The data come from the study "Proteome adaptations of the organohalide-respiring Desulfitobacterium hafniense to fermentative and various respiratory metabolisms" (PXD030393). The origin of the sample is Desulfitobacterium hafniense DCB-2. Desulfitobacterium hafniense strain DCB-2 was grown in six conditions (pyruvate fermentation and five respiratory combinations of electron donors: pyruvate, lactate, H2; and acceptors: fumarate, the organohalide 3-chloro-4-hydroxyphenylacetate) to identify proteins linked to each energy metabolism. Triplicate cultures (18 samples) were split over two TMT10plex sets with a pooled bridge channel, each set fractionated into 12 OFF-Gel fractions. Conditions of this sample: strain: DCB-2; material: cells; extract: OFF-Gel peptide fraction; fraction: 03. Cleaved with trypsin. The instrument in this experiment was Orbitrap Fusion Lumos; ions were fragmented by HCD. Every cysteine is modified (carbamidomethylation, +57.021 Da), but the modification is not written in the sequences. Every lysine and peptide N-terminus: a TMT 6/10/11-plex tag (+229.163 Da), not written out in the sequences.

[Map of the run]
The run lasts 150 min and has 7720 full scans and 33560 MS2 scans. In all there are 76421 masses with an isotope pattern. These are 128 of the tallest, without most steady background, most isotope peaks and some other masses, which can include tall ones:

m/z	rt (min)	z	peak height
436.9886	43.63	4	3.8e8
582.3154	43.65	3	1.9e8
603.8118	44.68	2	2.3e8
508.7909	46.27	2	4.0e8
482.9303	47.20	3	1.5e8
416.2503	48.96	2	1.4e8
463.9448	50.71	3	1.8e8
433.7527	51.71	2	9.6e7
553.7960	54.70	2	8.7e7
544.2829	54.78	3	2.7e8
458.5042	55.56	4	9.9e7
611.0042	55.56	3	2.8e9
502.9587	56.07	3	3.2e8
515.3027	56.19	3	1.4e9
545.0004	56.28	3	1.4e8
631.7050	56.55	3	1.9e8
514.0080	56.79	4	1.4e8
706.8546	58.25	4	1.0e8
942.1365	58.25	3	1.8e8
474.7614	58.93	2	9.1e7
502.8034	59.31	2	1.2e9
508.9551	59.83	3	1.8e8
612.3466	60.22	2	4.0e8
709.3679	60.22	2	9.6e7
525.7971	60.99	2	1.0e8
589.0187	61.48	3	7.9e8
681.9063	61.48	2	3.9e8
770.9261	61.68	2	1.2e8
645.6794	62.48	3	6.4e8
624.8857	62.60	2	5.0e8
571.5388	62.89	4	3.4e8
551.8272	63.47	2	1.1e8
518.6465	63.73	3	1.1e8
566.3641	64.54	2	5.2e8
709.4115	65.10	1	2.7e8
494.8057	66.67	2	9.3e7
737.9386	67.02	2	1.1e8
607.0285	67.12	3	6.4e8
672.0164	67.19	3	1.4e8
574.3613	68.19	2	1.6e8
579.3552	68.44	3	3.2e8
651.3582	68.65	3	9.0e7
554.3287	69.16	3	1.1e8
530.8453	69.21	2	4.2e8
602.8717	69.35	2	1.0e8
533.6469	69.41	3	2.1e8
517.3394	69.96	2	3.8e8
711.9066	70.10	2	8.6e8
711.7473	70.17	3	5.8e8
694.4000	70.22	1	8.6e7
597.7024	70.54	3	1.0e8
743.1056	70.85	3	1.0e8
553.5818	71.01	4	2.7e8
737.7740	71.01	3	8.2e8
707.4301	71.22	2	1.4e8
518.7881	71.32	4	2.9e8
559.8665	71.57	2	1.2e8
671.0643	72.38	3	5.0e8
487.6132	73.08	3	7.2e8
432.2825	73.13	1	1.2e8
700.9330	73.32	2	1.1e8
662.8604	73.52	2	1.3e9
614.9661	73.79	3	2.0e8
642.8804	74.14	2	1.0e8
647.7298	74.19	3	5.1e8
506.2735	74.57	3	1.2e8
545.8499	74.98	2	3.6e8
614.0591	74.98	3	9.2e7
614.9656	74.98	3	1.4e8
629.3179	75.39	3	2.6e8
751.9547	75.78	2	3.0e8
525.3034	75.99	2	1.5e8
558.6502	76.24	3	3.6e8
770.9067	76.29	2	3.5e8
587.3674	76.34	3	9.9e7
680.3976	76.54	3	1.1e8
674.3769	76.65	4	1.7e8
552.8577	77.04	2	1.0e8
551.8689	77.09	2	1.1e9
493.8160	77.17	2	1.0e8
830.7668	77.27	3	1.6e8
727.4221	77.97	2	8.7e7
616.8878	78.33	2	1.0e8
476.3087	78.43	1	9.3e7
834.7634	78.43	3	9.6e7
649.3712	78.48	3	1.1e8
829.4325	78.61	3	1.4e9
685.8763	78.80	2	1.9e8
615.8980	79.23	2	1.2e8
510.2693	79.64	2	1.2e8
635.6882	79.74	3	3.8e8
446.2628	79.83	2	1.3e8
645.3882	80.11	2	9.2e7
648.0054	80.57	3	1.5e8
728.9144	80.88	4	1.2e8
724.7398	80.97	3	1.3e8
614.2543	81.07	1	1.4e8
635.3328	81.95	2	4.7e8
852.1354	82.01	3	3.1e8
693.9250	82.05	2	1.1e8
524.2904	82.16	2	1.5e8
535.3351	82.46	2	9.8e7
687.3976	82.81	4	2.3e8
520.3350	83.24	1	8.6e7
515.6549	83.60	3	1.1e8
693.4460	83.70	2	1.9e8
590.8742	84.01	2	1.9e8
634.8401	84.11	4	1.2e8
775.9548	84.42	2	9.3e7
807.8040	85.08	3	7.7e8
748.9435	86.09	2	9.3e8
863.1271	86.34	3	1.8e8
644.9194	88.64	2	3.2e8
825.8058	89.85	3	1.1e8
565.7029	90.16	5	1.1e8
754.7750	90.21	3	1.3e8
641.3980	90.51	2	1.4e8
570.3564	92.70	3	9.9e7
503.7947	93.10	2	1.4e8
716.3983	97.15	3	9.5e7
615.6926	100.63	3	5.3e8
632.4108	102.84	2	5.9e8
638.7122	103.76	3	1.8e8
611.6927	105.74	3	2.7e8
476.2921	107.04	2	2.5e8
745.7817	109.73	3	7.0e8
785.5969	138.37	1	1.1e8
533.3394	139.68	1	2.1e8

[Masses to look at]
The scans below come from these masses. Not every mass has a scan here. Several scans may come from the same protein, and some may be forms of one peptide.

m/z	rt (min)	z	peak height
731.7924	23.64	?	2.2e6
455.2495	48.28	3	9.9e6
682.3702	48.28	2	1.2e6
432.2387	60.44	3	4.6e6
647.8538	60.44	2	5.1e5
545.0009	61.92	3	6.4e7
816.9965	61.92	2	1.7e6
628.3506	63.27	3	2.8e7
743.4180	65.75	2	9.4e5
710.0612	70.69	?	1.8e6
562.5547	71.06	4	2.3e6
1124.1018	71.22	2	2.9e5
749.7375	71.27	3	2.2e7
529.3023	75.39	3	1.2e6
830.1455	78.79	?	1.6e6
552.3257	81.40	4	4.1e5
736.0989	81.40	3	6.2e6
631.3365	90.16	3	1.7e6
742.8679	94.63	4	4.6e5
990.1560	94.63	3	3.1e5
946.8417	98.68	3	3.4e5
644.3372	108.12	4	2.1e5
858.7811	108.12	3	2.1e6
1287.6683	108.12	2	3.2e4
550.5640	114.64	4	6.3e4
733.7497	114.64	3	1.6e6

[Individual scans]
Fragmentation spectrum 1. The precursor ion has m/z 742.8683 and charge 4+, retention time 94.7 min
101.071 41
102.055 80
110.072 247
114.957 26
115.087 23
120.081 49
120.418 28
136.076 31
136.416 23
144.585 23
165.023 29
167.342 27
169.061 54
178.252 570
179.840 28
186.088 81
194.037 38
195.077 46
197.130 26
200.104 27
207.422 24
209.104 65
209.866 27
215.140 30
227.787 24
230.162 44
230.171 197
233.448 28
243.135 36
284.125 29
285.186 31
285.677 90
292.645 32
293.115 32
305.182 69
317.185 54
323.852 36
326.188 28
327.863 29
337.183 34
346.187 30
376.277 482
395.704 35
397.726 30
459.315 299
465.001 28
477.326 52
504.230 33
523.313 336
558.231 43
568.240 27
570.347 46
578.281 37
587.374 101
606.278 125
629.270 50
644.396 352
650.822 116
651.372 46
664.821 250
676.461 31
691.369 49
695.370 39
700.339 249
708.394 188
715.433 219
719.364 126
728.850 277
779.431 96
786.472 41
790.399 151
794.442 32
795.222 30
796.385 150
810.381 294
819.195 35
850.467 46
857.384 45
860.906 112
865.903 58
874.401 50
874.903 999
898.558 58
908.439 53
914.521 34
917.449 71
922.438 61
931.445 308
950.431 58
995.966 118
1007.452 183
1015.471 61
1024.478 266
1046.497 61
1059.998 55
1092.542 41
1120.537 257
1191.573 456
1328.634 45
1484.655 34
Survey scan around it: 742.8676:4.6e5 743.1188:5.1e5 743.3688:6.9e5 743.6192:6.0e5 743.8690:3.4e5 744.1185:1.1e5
Explained peaks:
m/z 376.277: y1
m/z 523.313: y2
m/z 651.372: y3
m/z 326.188: y3 2+
m/z 708.394: y4
m/z 779.431: y5
m/z 850.467: y6
m/z 606.278: b3
m/z 719.364: b4
m/z 790.399: b5
m/z 950.431: b6
m/z 1007.452: b7
m/z 1120.537: b8
m/z 1191.573: b9
m/z 1328.634: b10
m/z 664.821: b10 2+
m/z 700.339: b11 2+
m/z 728.850: b12 2+
m/z 810.381: b13 2+
m/z 874.903: b14 2+
m/z 931.445: b15 2+
m/z 995.966: b16 2+
m/z 1024.478: b17 2+
m/z 1059.998: b18 2+
m/z 459.315: y2-CH4SO
m/z 587.374: y3-CH4SO
m/z 644.396: y4-CH4SO
m/z 691.369: y4-NH3
m/z 346.187: y4-NH3 2+
m/z 715.433: y5-CH4SO
m/z 786.472: y6-CH4SO
m/z 865.903: b14-H2O 2+
m/z 922.438: b15-H2O 2+
m/z 1015.471: b17-H2O 2+
m/z 578.281: a3
m/z 1092.542: a8
m/z 186.088: internal-GQ
m/z 200.104: internal-GAA
m/z 209.104: internal-AH
m/z 215.140: internal-EL-CO
m/z 243.135: internal-EL
m/z 293.115: internal-YE
m/z 101.071: immonium Q
m/z 102.055: immonium E
m/z 110.072: immonium H
m/z 136.076: immonium Y
m/z 230.171: intact tag
Sequence: SCELACGLAHAGYEIEGAAAGQM(+15.99)K (confidence 99%)
Source protein: 4Fe-4S ferredoxin iron-sulfur binding domain protein (Dhaf_3791, B8FRP7)

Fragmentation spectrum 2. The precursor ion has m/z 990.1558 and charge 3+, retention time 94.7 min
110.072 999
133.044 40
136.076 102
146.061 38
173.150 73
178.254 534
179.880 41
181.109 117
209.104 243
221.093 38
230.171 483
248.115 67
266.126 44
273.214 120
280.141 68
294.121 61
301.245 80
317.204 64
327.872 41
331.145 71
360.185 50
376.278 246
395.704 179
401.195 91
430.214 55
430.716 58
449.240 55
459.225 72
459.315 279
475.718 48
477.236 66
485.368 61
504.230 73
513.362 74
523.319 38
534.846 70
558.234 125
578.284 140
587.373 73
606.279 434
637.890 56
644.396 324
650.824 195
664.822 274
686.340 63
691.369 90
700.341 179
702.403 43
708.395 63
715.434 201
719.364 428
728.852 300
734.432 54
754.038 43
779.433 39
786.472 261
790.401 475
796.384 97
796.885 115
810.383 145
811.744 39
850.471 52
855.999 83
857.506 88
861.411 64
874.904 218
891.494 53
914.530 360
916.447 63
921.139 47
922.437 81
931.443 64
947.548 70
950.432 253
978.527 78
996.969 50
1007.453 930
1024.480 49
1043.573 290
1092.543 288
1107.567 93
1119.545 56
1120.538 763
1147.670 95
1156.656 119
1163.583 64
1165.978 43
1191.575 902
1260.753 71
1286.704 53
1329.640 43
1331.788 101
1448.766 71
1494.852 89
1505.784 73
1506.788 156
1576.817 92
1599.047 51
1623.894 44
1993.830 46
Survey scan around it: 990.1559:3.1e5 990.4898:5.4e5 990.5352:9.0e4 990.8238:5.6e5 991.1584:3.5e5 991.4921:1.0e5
The same neutral mass as scan 1, in a different charge state and at about the same time. The peaks in common include scan 1's b14 2+, b15 2+, b17 2+, y1, y2, y4, y5 and y6.
Explained peaks:
m/z 376.278: y1
m/z 523.319: y2
m/z 708.395: y4
m/z 779.433: y5
m/z 850.471: y6
m/z 978.527: y8
m/z 1107.567: y9
m/z 317.204: b1
m/z 477.236: b2
m/z 606.279: b3
m/z 719.364: b4
m/z 790.401: b5
m/z 950.432: b6
m/z 1007.453: b7
m/z 1120.538: b8
m/z 1191.575: b9
m/z 664.822: b10 2+
m/z 700.341: b11 2+
m/z 728.852: b12 2+
m/z 810.383: b13 2+
m/z 874.904: b14 2+
m/z 931.443: b15 2+
m/z 1024.480: b17 2+
m/z 459.315: y2-CH4SO
m/z 587.373: y3-CH4SO
m/z 644.396: y4-CH4SO
m/z 691.369: y4-NH3
m/z 715.434: y5-CH4SO
m/z 786.472: y6-CH4SO
m/z 857.506: y7-CH4SO
m/z 914.530: y8-CH4SO
m/z 1043.573: y9-CH4SO
m/z 1156.656: y10-CH4SO
m/z 1448.766: y12-CH4SO
m/z 1505.784: y13-CH4SO
m/z 1576.817: y14-CH4SO
m/z 916.447: y16-NH3 2+
m/z 459.225: b2-H2O
m/z 922.437: b15-H2O 2+
m/z 449.240: a2
m/z 578.284: a3
m/z 1092.543: a8
m/z 1163.583: a9
m/z 181.109: internal-AH-CO
m/z 209.104: internal-AH
m/z 221.093: internal-GY
m/z 266.126: internal-HAG
m/z 280.141: internal-AHA
m/z 331.145: internal-CGL
m/z 110.072: immonium H
m/z 133.044: immonium C(cam)
m/z 136.076: immonium Y
m/z 230.171: intact tag
Sequence: SCELACGLAHAGYEIEGAAAGQM(+15.99)K (confidence 99%)
Source protein: 4Fe-4S ferredoxin iron-sulfur binding domain protein (Dhaf_3791, B8FRP7)

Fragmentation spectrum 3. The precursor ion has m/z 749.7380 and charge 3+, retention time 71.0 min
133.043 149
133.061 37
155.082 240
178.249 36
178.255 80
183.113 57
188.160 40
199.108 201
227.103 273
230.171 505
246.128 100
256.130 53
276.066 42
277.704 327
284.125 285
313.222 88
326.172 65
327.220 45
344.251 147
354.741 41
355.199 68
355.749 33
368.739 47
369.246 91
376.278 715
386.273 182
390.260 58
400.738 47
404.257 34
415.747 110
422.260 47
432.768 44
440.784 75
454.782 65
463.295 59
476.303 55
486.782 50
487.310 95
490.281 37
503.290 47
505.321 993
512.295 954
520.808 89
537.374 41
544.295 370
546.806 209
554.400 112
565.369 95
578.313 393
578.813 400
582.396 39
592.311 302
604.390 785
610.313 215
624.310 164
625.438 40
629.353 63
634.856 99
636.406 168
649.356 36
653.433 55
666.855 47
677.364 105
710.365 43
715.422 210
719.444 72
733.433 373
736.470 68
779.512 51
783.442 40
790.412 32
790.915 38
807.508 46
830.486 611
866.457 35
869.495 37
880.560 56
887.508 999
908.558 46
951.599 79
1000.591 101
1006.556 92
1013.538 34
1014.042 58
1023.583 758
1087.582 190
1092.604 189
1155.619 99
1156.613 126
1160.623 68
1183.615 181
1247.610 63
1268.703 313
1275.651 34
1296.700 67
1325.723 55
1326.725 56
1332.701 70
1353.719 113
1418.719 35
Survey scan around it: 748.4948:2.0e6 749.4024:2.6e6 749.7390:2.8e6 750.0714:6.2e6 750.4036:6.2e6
Explained peaks:
m/z 376.278: y1
m/z 505.321: y2
m/z 604.390: y3
m/z 733.433: y4
m/z 830.486: y5
m/z 415.747: y5 2+
m/z 887.508: y6
m/z 1000.591: y7
m/z 1160.623: y8
m/z 1275.651: y9
m/z 386.273: b1
m/z 582.396: b3
m/z 653.433: b4
m/z 327.220: b4 2+
m/z 400.738: b5 2+
m/z 486.782: b7 2+
m/z 1087.582: b8
m/z 544.295: b8 2+
m/z 1247.610: b9
m/z 624.310: b9 2+
m/z 487.310: y2-H2O
m/z 715.422: y4-H2O
m/z 869.495: y6-H2O
m/z 565.369: b3-NH3
m/z 636.406: b4-NH3
m/z 736.470: b5-CH4SO
m/z 783.442: b5-NH3
m/z 807.508: b6-CH4SO
m/z 908.558: b7-CH4SO
m/z 1023.583: b8-CH4SO
m/z 1183.615: b9-CH4SO
m/z 1296.700: b10-CH4SO
m/z 1353.719: b11-CH4SO
m/z 554.400: a3
m/z 625.438: a4
m/z 155.082: internal-GP
m/z 199.108: internal-PE-CO
m/z 227.103: internal-PE
m/z 276.066: internal-DC
m/z 284.125: internal-GPE
m/z 326.172: internal-PEV
m/z 133.043: immonium C(cam)
m/z 230.171: intact tag
Sequence: RPVAM(+15.99)ATDCIGPEVEK (confidence 99%)
Source protein: Phosphoglycerate kinase (pgk, B8FXW2)

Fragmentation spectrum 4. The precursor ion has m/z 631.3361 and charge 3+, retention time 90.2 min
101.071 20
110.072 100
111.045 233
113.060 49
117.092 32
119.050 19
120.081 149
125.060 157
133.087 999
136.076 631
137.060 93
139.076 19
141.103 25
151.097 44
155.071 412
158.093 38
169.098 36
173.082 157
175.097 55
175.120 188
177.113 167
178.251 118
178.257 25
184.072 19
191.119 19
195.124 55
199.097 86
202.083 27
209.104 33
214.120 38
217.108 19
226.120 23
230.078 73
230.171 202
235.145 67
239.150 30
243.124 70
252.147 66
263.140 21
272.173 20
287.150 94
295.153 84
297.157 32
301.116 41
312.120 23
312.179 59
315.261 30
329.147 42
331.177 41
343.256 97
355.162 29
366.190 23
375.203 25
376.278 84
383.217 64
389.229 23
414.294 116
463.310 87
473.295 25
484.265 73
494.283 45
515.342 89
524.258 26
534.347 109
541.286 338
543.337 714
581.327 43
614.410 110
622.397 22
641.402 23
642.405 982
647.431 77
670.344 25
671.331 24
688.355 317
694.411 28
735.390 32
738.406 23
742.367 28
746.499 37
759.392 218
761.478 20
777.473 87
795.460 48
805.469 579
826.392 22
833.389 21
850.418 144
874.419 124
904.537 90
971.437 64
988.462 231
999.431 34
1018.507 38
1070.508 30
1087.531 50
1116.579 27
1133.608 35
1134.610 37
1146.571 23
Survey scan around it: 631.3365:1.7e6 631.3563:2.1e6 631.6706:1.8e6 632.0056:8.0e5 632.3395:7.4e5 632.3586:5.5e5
Explained peaks:
m/z 175.120: y1
m/z 312.179: y2
m/z 383.217: y3
m/z 484.265: y4
m/z 541.286: y5
m/z 688.355: y6
m/z 759.392: y7
m/z 874.419: y8
m/z 988.462: y9
m/z 1087.531: y10
m/z 343.256: b1
m/z 414.294: b2
m/z 543.337: b3
m/z 642.405: b4
m/z 805.469: b5
m/z 904.537: b6
m/z 1133.608: b8
m/z 158.093: y1-NH3
m/z 295.153: y2-NH3
m/z 366.190: y3-NH3
m/z 524.258: y5-NH3
m/z 670.344: y6-H2O
m/z 671.331: y6-NH3
m/z 742.367: y7-NH3
m/z 971.437: y9-NH3
m/z 1070.508: y10-NH3
m/z 1116.579: b8-NH3
m/z 315.261: a1
m/z 515.342: a3
m/z 614.410: a4
m/z 777.473: a5
m/z 202.083: internal-ND-CO
m/z 209.104: internal-AH
m/z 214.120: internal-VN
m/z 230.078: internal-ND
m/z 235.145: internal-VY-CO
m/z 263.140: internal-VY
m/z 301.116: internal-NDA
m/z 329.147: internal-VND
m/z 110.072: immonium H
m/z 120.081: immonium F
m/z 136.076: immonium Y
m/z 230.171: intact tag
m/z 1134.610: b8 iso1
Sequence: LAEVYVNDAFGTAHR (confidence 99%)
Source protein: Phosphoglycerate kinase (pgk, B8FXW2)

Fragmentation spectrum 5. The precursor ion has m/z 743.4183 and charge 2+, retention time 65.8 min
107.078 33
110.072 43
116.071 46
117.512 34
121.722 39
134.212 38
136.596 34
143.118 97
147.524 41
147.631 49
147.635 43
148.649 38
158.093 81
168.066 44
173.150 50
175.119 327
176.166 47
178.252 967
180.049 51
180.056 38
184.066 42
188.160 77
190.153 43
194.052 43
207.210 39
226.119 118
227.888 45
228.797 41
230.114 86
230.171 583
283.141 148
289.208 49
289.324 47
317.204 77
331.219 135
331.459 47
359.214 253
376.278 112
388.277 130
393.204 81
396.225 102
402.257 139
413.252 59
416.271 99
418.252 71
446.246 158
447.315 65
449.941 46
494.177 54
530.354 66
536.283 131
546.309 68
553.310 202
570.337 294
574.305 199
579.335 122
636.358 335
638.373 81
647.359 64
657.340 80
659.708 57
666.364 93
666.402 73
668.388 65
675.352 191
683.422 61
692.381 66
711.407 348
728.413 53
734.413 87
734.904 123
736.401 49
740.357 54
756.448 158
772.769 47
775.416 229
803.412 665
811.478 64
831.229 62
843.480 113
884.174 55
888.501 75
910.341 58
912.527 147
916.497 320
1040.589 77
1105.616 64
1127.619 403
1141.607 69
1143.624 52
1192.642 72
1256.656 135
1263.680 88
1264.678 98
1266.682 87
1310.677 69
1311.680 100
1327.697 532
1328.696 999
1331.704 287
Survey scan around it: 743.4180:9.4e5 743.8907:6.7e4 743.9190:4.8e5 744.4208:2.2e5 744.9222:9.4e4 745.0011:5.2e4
Explained peaks:
m/z 175.119: y1
m/z 570.337: y5
m/z 683.422: y6
m/z 811.478: y7
m/z 912.527: y8
m/z 1040.589: y9
m/z 1127.619: y10
m/z 359.214: b1
m/z 446.246: b2
m/z 574.305: b3
m/z 675.352: b4
m/z 803.412: b5
m/z 916.497: b6
m/z 1141.607: b8
m/z 158.093: y1-NH3
m/z 553.310: y5-NH3
m/z 666.402: y6-NH3
m/z 657.340: b4-H2O
m/z 331.219: a1
m/z 418.252: a2
m/z 546.309: a3
m/z 647.359: a4
m/z 775.416: a5
m/z 888.501: a6
m/z 734.413: precursor-H2O 2+
m/z 734.904: precursor-NH3 2+
m/z 283.141: internal-PQG
m/z 396.225: internal-LPQG
m/z 230.171: intact tag
Sequence: ESQTQLPQGIR (confidence 99%)
Source protein: Histidine biosynthesis bifunctional protein HisIE (hisI, B8FP25)

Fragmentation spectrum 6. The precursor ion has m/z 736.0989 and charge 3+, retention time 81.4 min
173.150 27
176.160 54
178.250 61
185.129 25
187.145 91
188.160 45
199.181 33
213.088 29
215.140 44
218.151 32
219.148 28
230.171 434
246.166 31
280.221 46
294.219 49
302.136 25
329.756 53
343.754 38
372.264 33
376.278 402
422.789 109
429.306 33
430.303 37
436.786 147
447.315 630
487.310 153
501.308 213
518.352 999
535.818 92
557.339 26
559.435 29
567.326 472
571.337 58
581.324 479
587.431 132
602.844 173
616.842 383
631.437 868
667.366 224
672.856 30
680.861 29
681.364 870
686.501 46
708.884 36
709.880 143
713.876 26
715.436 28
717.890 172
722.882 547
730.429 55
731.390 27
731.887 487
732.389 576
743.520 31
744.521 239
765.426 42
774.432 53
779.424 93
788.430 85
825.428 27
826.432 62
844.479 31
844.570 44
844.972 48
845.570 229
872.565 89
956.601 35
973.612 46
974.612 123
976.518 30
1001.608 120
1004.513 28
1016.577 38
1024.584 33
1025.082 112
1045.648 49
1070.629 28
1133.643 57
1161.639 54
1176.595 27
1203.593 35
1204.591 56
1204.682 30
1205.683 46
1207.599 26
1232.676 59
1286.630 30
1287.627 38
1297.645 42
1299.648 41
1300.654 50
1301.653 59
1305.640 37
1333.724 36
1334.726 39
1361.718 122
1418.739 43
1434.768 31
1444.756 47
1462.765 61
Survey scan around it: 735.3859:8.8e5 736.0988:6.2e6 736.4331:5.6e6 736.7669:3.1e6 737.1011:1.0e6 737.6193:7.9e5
Explained peaks:
m/z 376.278: y1
m/z 447.315: y2
m/z 518.352: y3
m/z 631.437: y4
m/z 744.521: y5
m/z 845.570: y6
m/z 974.612: y7
m/z 1045.648: y8
m/z 1205.683: y9
m/z 1334.726: y10
m/z 732.389: y11 2+
m/z 587.431: b1
m/z 294.219: b1 2+
m/z 686.501: b2
m/z 343.754: b2 2+
m/z 743.520: b3
m/z 372.264: b3 2+
m/z 872.565: b4
m/z 436.786: b4 2+
m/z 1001.608: b5
m/z 501.308: b5 2+
m/z 1161.639: b6
m/z 581.324: b6 2+
m/z 1232.676: b7
m/z 616.842: b7 2+
m/z 1361.718: b8
m/z 681.364: b8 2+
m/z 1462.765: b9
m/z 731.887: b9 2+
m/z 788.430: b10 2+
m/z 844.972: b11 2+
m/z 429.306: y2-H2O
m/z 956.601: y7-H2O
m/z 672.856: b8-NH3 2+
m/z 1444.756: b9-H2O
m/z 722.882: b9-H2O 2+
m/z 779.424: b10-H2O 2+
m/z 559.435: a1
m/z 844.570: a4
m/z 973.612: a5
m/z 1133.643: a6
m/z 1204.682: a7
m/z 1333.724: a8
m/z 1434.768: a9
m/z 730.429: precursor-NH3 3+
m/z 185.129: internal-IA
m/z 187.145: internal-TI-CO
m/z 215.140: internal-TI
m/z 302.136: internal-AET
m/z 230.171: intact tag
Sequence: KVGEECAETIIAAK (confidence 99%)
Source protein: Histidine biosynthesis bifunctional protein HisIE (hisI, B8FP25)

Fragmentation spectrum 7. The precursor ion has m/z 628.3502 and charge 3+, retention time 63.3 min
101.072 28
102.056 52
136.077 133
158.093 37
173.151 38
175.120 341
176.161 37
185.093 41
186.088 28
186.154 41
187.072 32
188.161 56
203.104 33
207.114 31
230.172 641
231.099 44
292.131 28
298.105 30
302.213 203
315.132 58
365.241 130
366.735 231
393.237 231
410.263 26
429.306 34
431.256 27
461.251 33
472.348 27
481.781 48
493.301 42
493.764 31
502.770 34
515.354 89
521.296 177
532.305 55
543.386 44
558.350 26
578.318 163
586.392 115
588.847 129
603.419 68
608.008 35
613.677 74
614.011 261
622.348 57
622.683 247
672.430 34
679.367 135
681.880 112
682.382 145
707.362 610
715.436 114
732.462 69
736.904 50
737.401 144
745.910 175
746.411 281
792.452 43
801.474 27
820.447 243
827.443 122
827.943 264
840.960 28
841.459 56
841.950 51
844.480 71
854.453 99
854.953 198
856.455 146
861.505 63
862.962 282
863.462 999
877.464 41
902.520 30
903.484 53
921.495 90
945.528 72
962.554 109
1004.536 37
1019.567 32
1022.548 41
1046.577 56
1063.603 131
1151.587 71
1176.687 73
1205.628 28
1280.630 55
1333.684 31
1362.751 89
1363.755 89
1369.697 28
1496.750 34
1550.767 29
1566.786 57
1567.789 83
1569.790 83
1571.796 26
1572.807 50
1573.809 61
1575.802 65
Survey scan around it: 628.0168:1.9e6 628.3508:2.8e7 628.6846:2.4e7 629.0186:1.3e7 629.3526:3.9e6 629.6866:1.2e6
Explained peaks:
m/z 175.120: y1
m/z 603.419: y3
m/z 302.213: y3 2+
m/z 732.462: y4
m/z 366.735: y4 2+
m/z 861.505: y5
m/z 431.256: y5 2+
m/z 962.554: y6
m/z 481.781: y6 2+
m/z 1063.603: y7
m/z 532.305: y7 2+
m/z 1176.687: y8
m/z 588.847: y8 2+
m/z 1362.751: y10
m/z 681.880: y10 2+
m/z 745.910: y11 2+
m/z 393.237: b1
m/z 521.296: b2
m/z 578.318: b3
m/z 707.362: b4
m/z 820.447: b5
m/z 921.495: b6
m/z 1022.548: b7
m/z 1151.587: b8
m/z 1280.630: b9
m/z 158.093: y1-NH3
m/z 515.354: y2-NH3
m/z 586.392: y3-NH3
m/z 715.436: y4-NH3
m/z 844.480: y5-NH3
m/z 945.528: y6-NH3
m/z 1046.577: y7-NH3
m/z 736.904: y11-H2O 2+
m/z 737.401: y11-NH3 2+
m/z 903.484: b6-H2O
m/z 1004.536: b7-H2O
m/z 365.241: a1
m/z 493.301: a2
m/z 679.367: a4
m/z 792.452: a5
m/z 622.348: precursor-H2O 3+
m/z 622.683: precursor-NH3 3+
m/z 185.093: internal-TT-H2O
m/z 186.088: internal-QG
m/z 187.072: internal-GE
m/z 203.104: internal-TT
m/z 231.099: internal-TE
m/z 315.132: internal-QGE
m/z 429.306: internal-AK
m/z 558.350: internal-EAK
m/z 101.072: immonium Q
m/z 102.056: immonium E
m/z 136.077: immonium Y
m/z 230.172: intact tag
m/z 682.382: y10 2+ iso1
m/z 746.411: y11 2+ iso1
m/z 1363.755: y10 iso1
Sequence: YQGELTTEEAKR (confidence 99%)
Source protein: Mycofactocin maturase MftC (Dhaf_3352, B8G2M0)

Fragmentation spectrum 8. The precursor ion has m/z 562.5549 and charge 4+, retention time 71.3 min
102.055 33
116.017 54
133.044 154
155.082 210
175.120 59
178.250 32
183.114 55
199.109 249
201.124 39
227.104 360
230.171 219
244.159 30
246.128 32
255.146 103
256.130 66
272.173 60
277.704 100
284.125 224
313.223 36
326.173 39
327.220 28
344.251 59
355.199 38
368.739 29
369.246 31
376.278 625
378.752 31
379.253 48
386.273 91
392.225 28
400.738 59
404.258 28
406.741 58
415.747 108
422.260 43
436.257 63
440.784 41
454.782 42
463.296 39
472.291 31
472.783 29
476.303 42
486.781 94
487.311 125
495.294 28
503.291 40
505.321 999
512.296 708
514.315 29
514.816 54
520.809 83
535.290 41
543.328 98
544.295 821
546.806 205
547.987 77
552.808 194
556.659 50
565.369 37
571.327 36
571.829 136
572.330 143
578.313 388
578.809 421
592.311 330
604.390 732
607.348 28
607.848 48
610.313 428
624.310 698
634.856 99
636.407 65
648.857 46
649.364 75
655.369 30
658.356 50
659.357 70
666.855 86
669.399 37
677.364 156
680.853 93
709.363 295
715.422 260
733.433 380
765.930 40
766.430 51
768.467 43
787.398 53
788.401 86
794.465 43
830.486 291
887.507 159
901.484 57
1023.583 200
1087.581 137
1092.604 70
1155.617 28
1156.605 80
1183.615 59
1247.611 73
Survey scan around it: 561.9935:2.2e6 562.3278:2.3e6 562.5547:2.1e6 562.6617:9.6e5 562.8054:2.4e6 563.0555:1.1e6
The same neutral mass as scan 3, in a different charge state and at about the same time. Shared peaks include that scan's b9 2+, y1, y2, y3, y4, y5, y5 2+ and y6.
Explained peaks:
m/z 376.278: y1
m/z 505.321: y2
m/z 604.390: y3
m/z 733.433: y4
m/z 830.486: y5
m/z 415.747: y5 2+
m/z 887.507: y6
m/z 386.273: b1
m/z 327.220: b4 2+
m/z 400.738: b5 2+
m/z 436.257: b6 2+
m/z 486.781: b7 2+
m/z 1087.581: b8
m/z 544.295: b8 2+
m/z 1247.611: b9
m/z 624.310: b9 2+
m/z 680.853: b10 2+
m/z 709.363: b11 2+
m/z 487.311: y2-H2O
m/z 244.159: y2-H2O 2+
m/z 715.422: y4-H2O
m/z 406.741: y5-H2O 2+
m/z 565.369: b3-NH3
m/z 636.407: b4-NH3
m/z 392.225: b5-NH3 2+
m/z 1023.583: b8-CH4SO
m/z 535.290: b8-H2O 2+
m/z 1183.615: b9-CH4SO
m/z 155.082: internal-GP
m/z 199.109: internal-PE-CO
m/z 227.104: internal-PE
m/z 284.125: internal-GPE
m/z 326.173: internal-PEV
m/z 102.055: immonium E
m/z 133.044: immonium C(cam)
m/z 230.171: intact tag
Sequence: RPVAM(+15.99)ATDCIGPEVEK (confidence 99%)
Source protein: Phosphoglycerate kinase (pgk, B8FXW2)
Likely interfering peptide: RPTTVLEDATVPR/3 at m/z 561.99, with y1 175.120, y2 272.173, y4 472.291, y5 543.328, y6 658.356, y7 787.398

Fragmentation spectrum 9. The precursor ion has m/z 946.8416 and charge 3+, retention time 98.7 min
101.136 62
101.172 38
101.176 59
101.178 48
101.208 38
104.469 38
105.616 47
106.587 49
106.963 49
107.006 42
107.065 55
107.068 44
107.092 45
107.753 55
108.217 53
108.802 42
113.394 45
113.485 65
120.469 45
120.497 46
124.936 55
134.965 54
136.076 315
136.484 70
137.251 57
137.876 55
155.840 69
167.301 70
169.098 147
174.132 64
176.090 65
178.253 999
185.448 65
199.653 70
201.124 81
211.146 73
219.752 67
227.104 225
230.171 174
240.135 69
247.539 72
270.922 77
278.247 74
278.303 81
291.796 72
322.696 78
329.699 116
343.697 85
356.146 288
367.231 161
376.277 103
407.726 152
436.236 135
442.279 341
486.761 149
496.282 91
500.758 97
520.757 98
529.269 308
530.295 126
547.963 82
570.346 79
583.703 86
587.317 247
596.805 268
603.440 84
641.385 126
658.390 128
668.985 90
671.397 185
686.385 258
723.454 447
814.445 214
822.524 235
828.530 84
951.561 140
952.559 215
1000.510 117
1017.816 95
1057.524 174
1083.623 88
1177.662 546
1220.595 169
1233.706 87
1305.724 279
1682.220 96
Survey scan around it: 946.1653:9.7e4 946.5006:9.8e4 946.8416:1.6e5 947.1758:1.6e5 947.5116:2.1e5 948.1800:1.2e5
Explained peaks:
m/z 442.279: y4
m/z 723.454: y7
m/z 822.524: y8
m/z 951.561: y9
m/z 1177.662: y11
m/z 1305.724: y13
m/z 367.231: b1
m/z 530.295: b2
m/z 587.317: b3
m/z 686.385: b4
m/z 343.697: b4 2+
m/z 814.445: b5
m/z 407.726: b5 2+
m/z 436.236: b6 2+
m/z 1000.510: b7
m/z 500.758: b7 2+
m/z 1057.524: b8
m/z 529.269: b8 2+
m/z 1220.595: b9
m/z 520.757: b8-NH3 2+
m/z 658.390: a4
m/z 169.098: internal-AP
m/z 201.124: internal-VT
m/z 211.146: internal-IP
m/z 227.104: internal-PE
m/z 356.146: internal-PEE
m/z 136.076: immonium Y
m/z 230.171: intact tag
Sequence: HYGVQGEGYVTLGAPEEVPAIPLGR (confidence 99%)
Source protein: Histidine biosynthesis bifunctional protein HisIE (hisI, B8FP25)

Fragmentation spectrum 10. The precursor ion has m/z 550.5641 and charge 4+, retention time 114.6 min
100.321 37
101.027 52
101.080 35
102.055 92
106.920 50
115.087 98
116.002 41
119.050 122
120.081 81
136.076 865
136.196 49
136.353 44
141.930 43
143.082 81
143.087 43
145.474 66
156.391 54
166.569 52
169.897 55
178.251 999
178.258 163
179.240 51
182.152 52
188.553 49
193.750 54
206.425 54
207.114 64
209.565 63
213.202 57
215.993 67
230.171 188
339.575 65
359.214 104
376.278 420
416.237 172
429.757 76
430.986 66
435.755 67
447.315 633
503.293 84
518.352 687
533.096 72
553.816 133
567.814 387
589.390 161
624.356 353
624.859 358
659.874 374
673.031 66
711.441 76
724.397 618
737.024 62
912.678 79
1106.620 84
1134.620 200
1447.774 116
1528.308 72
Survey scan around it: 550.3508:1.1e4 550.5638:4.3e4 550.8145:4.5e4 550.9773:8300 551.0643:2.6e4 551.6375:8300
Explained peaks:
m/z 376.278: y1
m/z 447.315: y2
m/z 518.352: y3
m/z 589.390: y4
m/z 711.441: b4
m/z 429.757: b5 2+
m/z 503.293: b6 2+
m/z 1134.620: b7
m/z 567.814: b7 2+
m/z 624.356: b8 2+
m/z 659.874: b9 2+
m/z 1447.774: b10
m/z 724.397: b10 2+
m/z 1106.620: a7
m/z 115.087: internal-AA-CO
m/z 143.082: internal-AA
m/z 102.055: immonium E
m/z 120.081: immonium F
m/z 136.076: immonium Y
m/z 230.171: intact tag
m/z 624.859: b8 2+ iso1
Sequence: IRPDFFELAEYAAAK (confidence 99%)
Source protein: Mycofactocin maturase MftC (Dhaf_3352, B8G2M0)

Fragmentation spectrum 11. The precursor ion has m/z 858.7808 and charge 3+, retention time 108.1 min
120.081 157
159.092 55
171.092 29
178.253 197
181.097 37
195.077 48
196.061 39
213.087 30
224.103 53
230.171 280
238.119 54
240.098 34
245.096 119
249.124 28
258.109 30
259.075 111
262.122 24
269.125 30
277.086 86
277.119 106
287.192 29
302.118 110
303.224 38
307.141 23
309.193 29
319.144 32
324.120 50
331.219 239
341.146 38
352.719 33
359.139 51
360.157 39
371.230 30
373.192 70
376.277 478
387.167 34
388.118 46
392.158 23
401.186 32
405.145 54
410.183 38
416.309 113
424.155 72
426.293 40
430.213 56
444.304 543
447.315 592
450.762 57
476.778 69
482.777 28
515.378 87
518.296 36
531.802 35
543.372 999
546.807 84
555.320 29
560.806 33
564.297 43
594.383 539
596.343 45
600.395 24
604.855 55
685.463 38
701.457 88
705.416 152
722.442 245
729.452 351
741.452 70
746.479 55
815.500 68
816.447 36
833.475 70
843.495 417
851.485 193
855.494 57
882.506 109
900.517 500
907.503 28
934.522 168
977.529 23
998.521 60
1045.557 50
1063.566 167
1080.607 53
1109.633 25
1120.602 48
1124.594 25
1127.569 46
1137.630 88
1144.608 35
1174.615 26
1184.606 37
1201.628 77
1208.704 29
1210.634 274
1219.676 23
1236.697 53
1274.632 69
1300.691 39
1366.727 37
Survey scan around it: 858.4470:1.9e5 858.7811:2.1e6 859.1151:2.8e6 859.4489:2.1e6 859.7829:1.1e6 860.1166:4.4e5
Explained peaks:
m/z 376.277: y1
m/z 447.315: y2
m/z 594.383: y3
m/z 722.442: y4
m/z 851.485: y5
m/z 998.521: y6
m/z 1127.569: y7
m/z 1274.632: y8
m/z 331.219: b1
m/z 444.304: b2
m/z 543.372: b3
m/z 729.452: b4
m/z 843.495: b5
m/z 900.517: b6
m/z 1144.608: b8
m/z 1201.628: b9
m/z 1300.691: b10
m/z 705.416: y4-NH3
m/z 833.475: y5-H2O
m/z 934.522: y6-CH4SO
m/z 1063.566: y7-CH4SO
m/z 1210.634: y8-CH4SO
m/z 1366.727: y10-CH4SO
m/z 426.293: b2-H2O
m/z 882.506: b6-H2O
m/z 1080.607: b8-CH4SO
m/z 1137.630: b9-CH4SO
m/z 1184.606: b9-NH3
m/z 1236.697: b10-CH4SO
m/z 303.224: a1
m/z 416.309: a2
m/z 515.378: a3
m/z 701.457: a4
m/z 815.500: a5
m/z 240.098: internal-EQ-H2O
m/z 245.096: internal-PM(+15.99)
m/z 249.124: internal-FE-CO
m/z 258.109: internal-EQ
m/z 259.075: internal-EM(+15.99)-H2O
m/z 269.125: internal-NGP
m/z 277.086: internal-EM(+15.99)
m/z 277.119: internal-FE
m/z 302.118: internal-GPM(+15.99)
m/z 359.139: internal-GPM(+15.99)G
m/z 401.186: internal-PM(+15.99)GV
m/z 405.145: internal-M(+15.99)EQ
m/z 424.155: internal-FEM(+15.99)
m/z 120.081: immonium F
m/z 159.092: immonium W
m/z 230.171: intact tag
Sequence: TIVWNGPM(+15.99)GVFEM(+15.99)EQFAK (confidence 99%)
Source protein: Phosphoglycerate kinase (pgk, B8FXW2)

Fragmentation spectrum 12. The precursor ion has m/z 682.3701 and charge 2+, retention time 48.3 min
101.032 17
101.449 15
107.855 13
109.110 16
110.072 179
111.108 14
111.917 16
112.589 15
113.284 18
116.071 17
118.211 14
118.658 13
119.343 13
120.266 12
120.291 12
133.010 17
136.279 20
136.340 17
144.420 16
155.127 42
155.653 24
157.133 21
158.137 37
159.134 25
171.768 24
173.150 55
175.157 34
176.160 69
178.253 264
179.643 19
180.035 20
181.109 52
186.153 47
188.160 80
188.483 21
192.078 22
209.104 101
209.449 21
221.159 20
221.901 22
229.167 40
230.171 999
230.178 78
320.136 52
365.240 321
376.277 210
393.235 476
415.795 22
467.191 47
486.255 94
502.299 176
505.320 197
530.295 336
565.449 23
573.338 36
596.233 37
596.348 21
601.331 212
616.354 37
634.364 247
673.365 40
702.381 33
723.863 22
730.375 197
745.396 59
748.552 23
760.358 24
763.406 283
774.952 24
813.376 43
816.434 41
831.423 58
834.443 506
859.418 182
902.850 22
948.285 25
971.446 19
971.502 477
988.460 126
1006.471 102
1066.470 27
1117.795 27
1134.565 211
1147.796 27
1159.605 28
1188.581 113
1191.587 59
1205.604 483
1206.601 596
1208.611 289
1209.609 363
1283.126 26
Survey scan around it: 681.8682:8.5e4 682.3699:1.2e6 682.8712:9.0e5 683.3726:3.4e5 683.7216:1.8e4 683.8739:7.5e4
Explained peaks:
m/z 376.277: y1
m/z 505.320: y2
m/z 634.364: y3
m/z 763.406: y4
m/z 834.443: y5
m/z 971.502: y6
m/z 486.255: y6 2+
m/z 393.235: b1
m/z 530.295: b2
m/z 601.331: b3
m/z 730.375: b4
m/z 859.418: b5
m/z 988.460: b6
m/z 616.354: y3-H2O
m/z 745.396: y4-H2O
m/z 816.434: y5-H2O
m/z 365.240: a1
m/z 502.299: a2
m/z 573.338: a3
m/z 702.381: a4
m/z 831.423: a5
m/z 673.365: precursor-H2O 2+
m/z 181.109: internal-HA-CO
m/z 209.104: internal-HA
m/z 467.191: internal-HAEE
m/z 110.072: immonium H
m/z 230.171: intact tag
Sequence: YHAEEEK (confidence 99%)
Source protein: Phosphoglycerate kinase (pgk, B8FXW2)

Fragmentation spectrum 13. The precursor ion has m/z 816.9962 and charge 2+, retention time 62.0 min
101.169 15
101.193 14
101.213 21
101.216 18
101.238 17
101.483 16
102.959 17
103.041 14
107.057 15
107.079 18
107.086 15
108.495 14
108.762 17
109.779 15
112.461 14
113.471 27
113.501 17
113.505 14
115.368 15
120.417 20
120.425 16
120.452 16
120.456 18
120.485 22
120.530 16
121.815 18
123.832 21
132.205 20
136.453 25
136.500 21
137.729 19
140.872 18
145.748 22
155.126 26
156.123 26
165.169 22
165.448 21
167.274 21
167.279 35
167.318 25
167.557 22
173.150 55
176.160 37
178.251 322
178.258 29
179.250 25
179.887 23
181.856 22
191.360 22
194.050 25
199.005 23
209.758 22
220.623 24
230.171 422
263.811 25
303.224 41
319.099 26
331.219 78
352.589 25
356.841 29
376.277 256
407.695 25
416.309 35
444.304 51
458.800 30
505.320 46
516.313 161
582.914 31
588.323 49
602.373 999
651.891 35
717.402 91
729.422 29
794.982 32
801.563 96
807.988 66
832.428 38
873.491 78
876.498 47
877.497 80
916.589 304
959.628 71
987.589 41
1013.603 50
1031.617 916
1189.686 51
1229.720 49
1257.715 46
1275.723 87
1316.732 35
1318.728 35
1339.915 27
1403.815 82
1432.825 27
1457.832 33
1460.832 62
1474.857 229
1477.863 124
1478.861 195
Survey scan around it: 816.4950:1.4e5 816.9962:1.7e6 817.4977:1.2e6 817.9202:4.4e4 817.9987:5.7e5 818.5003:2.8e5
Explained peaks:
m/z 376.277: y1
m/z 505.320: y2
m/z 602.373: y3
m/z 717.402: y4
m/z 832.428: y5
m/z 1189.686: y6
m/z 651.891: y7 2+
m/z 331.219: b1
m/z 444.304: b2
m/z 801.563: b3
m/z 916.589: b4
m/z 458.800: b4 2+
m/z 1031.617: b5
m/z 516.313: b5 2+
m/z 1257.715: b7
m/z 1013.603: b5-H2O
m/z 303.224: a1
m/z 416.309: a2
m/z 1229.720: a7
m/z 807.988: precursor-H2O 2+
m/z 588.323: internal-KDD
m/z 230.171: intact tag
Sequence: TLKDDPEK (confidence 99%)
Source protein: Mycofactocin maturase MftC (Dhaf_3352, B8G2M0)

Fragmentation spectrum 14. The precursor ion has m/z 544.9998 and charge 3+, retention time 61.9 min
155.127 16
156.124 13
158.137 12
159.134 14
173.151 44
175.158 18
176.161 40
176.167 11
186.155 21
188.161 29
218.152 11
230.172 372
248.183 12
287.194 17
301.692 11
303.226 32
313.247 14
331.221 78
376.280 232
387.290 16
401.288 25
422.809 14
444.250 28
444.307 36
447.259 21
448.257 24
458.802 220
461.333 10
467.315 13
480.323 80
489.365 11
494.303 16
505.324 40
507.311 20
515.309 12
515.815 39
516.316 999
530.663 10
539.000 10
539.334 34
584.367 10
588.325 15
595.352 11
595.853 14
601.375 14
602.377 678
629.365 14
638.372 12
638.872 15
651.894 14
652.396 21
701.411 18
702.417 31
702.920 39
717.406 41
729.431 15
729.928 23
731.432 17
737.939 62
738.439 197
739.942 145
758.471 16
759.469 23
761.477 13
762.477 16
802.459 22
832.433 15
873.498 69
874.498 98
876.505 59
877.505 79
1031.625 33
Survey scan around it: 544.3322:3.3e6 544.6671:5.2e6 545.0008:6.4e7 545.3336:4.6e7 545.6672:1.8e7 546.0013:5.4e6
Same neutral mass as scan 13, at another charge and at about the same time. Shared peaks include scan 13's b5, b5 2+, y1, y2, y3, y4, y5 and y7 2+.
Explained peaks:
m/z 376.280: y1
m/z 505.324: y2
m/z 602.377: y3
m/z 301.692: y3 2+
m/z 717.406: y4
m/z 832.433: y5
m/z 595.352: y6 2+
m/z 651.894: y7 2+
m/z 331.221: b1
m/z 444.307: b2
m/z 401.288: b3 2+
m/z 458.802: b4 2+
m/z 1031.625: b5
m/z 516.316: b5 2+
m/z 629.365: b7 2+
m/z 584.367: y3-H2O
m/z 507.311: b5-H2O 2+
m/z 303.226: a1
m/z 539.000: precursor-H2O 3+
m/z 588.325: internal-KDD
m/z 701.411: internal-LKDD
m/z 230.172: intact tag
m/z 595.853: y6 2+ iso1
m/z 652.396: y7 2+ iso1
Sequence: TLKDDPEK (confidence 99%)
Source protein: Mycofactocin maturase MftC (Dhaf_3352, B8G2M0)

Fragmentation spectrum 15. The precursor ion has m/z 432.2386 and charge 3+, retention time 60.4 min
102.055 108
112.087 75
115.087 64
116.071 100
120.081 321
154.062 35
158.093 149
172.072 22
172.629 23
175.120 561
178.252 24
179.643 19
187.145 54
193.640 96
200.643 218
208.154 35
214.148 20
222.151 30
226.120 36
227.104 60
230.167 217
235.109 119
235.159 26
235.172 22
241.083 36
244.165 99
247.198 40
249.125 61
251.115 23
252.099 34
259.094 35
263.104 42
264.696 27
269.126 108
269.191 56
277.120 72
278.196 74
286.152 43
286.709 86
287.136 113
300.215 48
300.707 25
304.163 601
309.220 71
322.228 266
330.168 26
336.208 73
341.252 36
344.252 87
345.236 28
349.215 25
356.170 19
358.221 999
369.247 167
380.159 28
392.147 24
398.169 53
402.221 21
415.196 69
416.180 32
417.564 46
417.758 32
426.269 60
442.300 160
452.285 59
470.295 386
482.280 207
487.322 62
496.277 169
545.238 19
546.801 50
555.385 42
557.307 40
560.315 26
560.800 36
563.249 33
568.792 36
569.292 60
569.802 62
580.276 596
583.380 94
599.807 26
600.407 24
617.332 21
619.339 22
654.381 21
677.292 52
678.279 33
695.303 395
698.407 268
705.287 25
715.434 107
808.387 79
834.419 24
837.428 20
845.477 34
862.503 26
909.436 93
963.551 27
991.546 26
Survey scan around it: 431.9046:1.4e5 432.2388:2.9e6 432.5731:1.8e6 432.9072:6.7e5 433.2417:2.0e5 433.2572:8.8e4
Explained peaks:
m/z 175.120: y1
m/z 304.163: y2
m/z 580.276: y4
m/z 695.303: y5
m/z 808.387: y6
m/z 909.436: y7
m/z 193.640: b1 2+
m/z 487.322: b2
m/z 244.165: b2 2+
m/z 600.407: b3
m/z 300.707: b3 2+
m/z 715.434: b4
m/z 358.221: b4 2+
m/z 862.503: b5
m/z 991.546: b6
m/z 496.277: b6 2+
m/z 560.800: b7 2+
m/z 158.093: y1-NH3
m/z 286.152: y2-H2O
m/z 287.136: y2-NH3
m/z 415.196: y3-H2O
m/z 416.180: y3-NH3
m/z 563.249: y4-NH3
m/z 677.292: y5-H2O
m/z 678.279: y5-NH3
m/z 470.295: b2-NH3
m/z 235.159: b2-H2O 2+
m/z 583.380: b3-NH3
m/z 698.407: b4-NH3
m/z 349.215: b4-H2O 2+
m/z 845.477: b5-NH3
m/z 963.551: a6
m/z 235.109: internal-DF-CO
m/z 241.083: internal-EE-H2O
m/z 249.125: internal-FE-CO
m/z 259.094: internal-EE
m/z 263.104: internal-DF
m/z 277.120: internal-FE
m/z 330.168: internal-TID
m/z 392.147: internal-DFE
m/z 102.055: immonium E
m/z 112.087: immonium R-NH3
m/z 120.081: immonium F
Sequence: RTIDFEER (confidence 99%)
Source protein: Mycofactocin maturase MftC (Dhaf_3352, B8G2M0)

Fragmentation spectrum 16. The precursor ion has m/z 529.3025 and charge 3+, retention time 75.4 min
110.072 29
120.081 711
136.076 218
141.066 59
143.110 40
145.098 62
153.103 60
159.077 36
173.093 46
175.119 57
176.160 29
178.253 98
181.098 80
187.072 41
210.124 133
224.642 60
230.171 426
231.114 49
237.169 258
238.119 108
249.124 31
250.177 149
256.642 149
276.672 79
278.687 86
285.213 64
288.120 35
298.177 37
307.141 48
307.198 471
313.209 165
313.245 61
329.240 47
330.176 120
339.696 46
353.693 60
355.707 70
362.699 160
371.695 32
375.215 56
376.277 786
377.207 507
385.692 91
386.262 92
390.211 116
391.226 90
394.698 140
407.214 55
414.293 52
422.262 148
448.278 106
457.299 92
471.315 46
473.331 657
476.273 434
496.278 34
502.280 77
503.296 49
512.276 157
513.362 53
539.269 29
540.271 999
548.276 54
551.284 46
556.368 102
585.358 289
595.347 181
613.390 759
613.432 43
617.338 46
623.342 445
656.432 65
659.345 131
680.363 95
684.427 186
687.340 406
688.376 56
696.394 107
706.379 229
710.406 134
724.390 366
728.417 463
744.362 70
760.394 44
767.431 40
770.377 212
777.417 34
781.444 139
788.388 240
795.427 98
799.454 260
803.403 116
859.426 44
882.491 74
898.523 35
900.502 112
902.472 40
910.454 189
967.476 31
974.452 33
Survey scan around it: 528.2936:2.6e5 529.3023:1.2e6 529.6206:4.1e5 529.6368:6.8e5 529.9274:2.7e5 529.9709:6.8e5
Explained peaks:
m/z 175.119: y1
m/z 390.211: y4
m/z 503.296: y5
m/z 617.338: y6
m/z 688.376: y7
m/z 803.403: y8
m/z 902.472: y9
m/z 377.207: y12 3+
m/z 329.240: b1
m/z 457.299: b2
m/z 585.358: b4
m/z 684.427: b5
m/z 898.523: b7
m/z 656.432: a5
m/z 230.171: intact tag
Sequence: VQAGVVDANLGSAR (confidence 60%); alternatively VQAGVVDANIGSAR (confidence 30%)
Source protein: GCN5-related N-acetyltransferase (Dhaf_2123, B8FS21)

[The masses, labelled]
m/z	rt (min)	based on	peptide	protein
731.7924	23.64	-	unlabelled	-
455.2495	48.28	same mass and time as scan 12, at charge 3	YHAEEEK	pgk
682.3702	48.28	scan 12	YHAEEEK	pgk
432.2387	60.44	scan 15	RTIDFEER	Mycofactocin maturase MftC (B8G2M0)
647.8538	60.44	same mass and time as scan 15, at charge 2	RTIDFEER	Mycofactocin maturase MftC (B8G2M0)
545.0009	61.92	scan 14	TLKDDPEK	Mycofactocin maturase MftC (B8G2M0)
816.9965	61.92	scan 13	TLKDDPEK	Mycofactocin maturase MftC (B8G2M0)
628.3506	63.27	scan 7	YQGELTTEEAKR	Mycofactocin maturase MftC (B8G2M0)
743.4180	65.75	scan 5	ESQTQLPQGIR	hisI
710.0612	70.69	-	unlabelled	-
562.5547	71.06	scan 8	RPVAM(+15.99)ATDCIGPEVEK	pgk
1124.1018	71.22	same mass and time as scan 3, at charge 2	RPVAM(+15.99)ATDCIGPEVEK	pgk
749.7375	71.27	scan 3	RPVAM(+15.99)ATDCIGPEVEK	pgk
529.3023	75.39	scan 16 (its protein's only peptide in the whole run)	VQAGVVDANLGSAR (I or L uncertain)	GCN5-related N-acetyltransferase (B8FS21) (rests on one peptide)
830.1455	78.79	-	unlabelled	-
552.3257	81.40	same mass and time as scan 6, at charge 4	KVGEECAETIIAAK	hisI
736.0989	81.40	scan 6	KVGEECAETIIAAK	hisI
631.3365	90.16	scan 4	LAEVYVNDAFGTAHR	pgk
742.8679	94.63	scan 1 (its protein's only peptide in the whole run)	SCELACGLAHAGYEIEGAAAGQM(+15.99)K	4Fe-4S ferredoxin iron-sulfur binding domain protein (B8FRP7) (rests on one peptide)
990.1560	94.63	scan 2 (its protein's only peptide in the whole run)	SCELACGLAHAGYEIEGAAAGQM(+15.99)K	4Fe-4S ferredoxin iron-sulfur binding domain protein (B8FRP7) (rests on one peptide)
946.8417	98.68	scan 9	HYGVQGEGYVTLGAPEEVPAIPLGR	hisI
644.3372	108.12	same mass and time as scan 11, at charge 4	TIVWNGPM(+15.99)GVFEM(+15.99)EQFAK	pgk
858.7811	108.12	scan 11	TIVWNGPM(+15.99)GVFEM(+15.99)EQFAK	pgk
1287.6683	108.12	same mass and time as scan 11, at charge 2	TIVWNGPM(+15.99)GVFEM(+15.99)EQFAK	pgk
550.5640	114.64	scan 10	IRPDFFELAEYAAAK	Mycofactocin maturase MftC (B8G2M0)
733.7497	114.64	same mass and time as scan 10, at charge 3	IRPDFFELAEYAAAK	Mycofactocin maturase MftC (B8G2M0)

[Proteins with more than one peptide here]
- Scans 3, 4, 8, 11 and 12: 4 peptides of Phosphoglycerate kinase (pgk, B8FXW2). These scans cover residues 88-103, 121-127, 139-153 and 314-331 of its 395 residues.
- Scans 5, 6 and 9: 3 peptides of Histidine biosynthesis bifunctional protein HisIE (hisI, B8FP25). These scans cover residues 8-18, 112-136 and 172-185 of its 226 residues.
- Scans 7, 10, 13, 14 and 15: 4 peptides of Mycofactocin maturase MftC (Dhaf_3352, B8G2M0). These scans cover residues 63-74, 96-110, 240-247 and 269-276 of its 391 residues.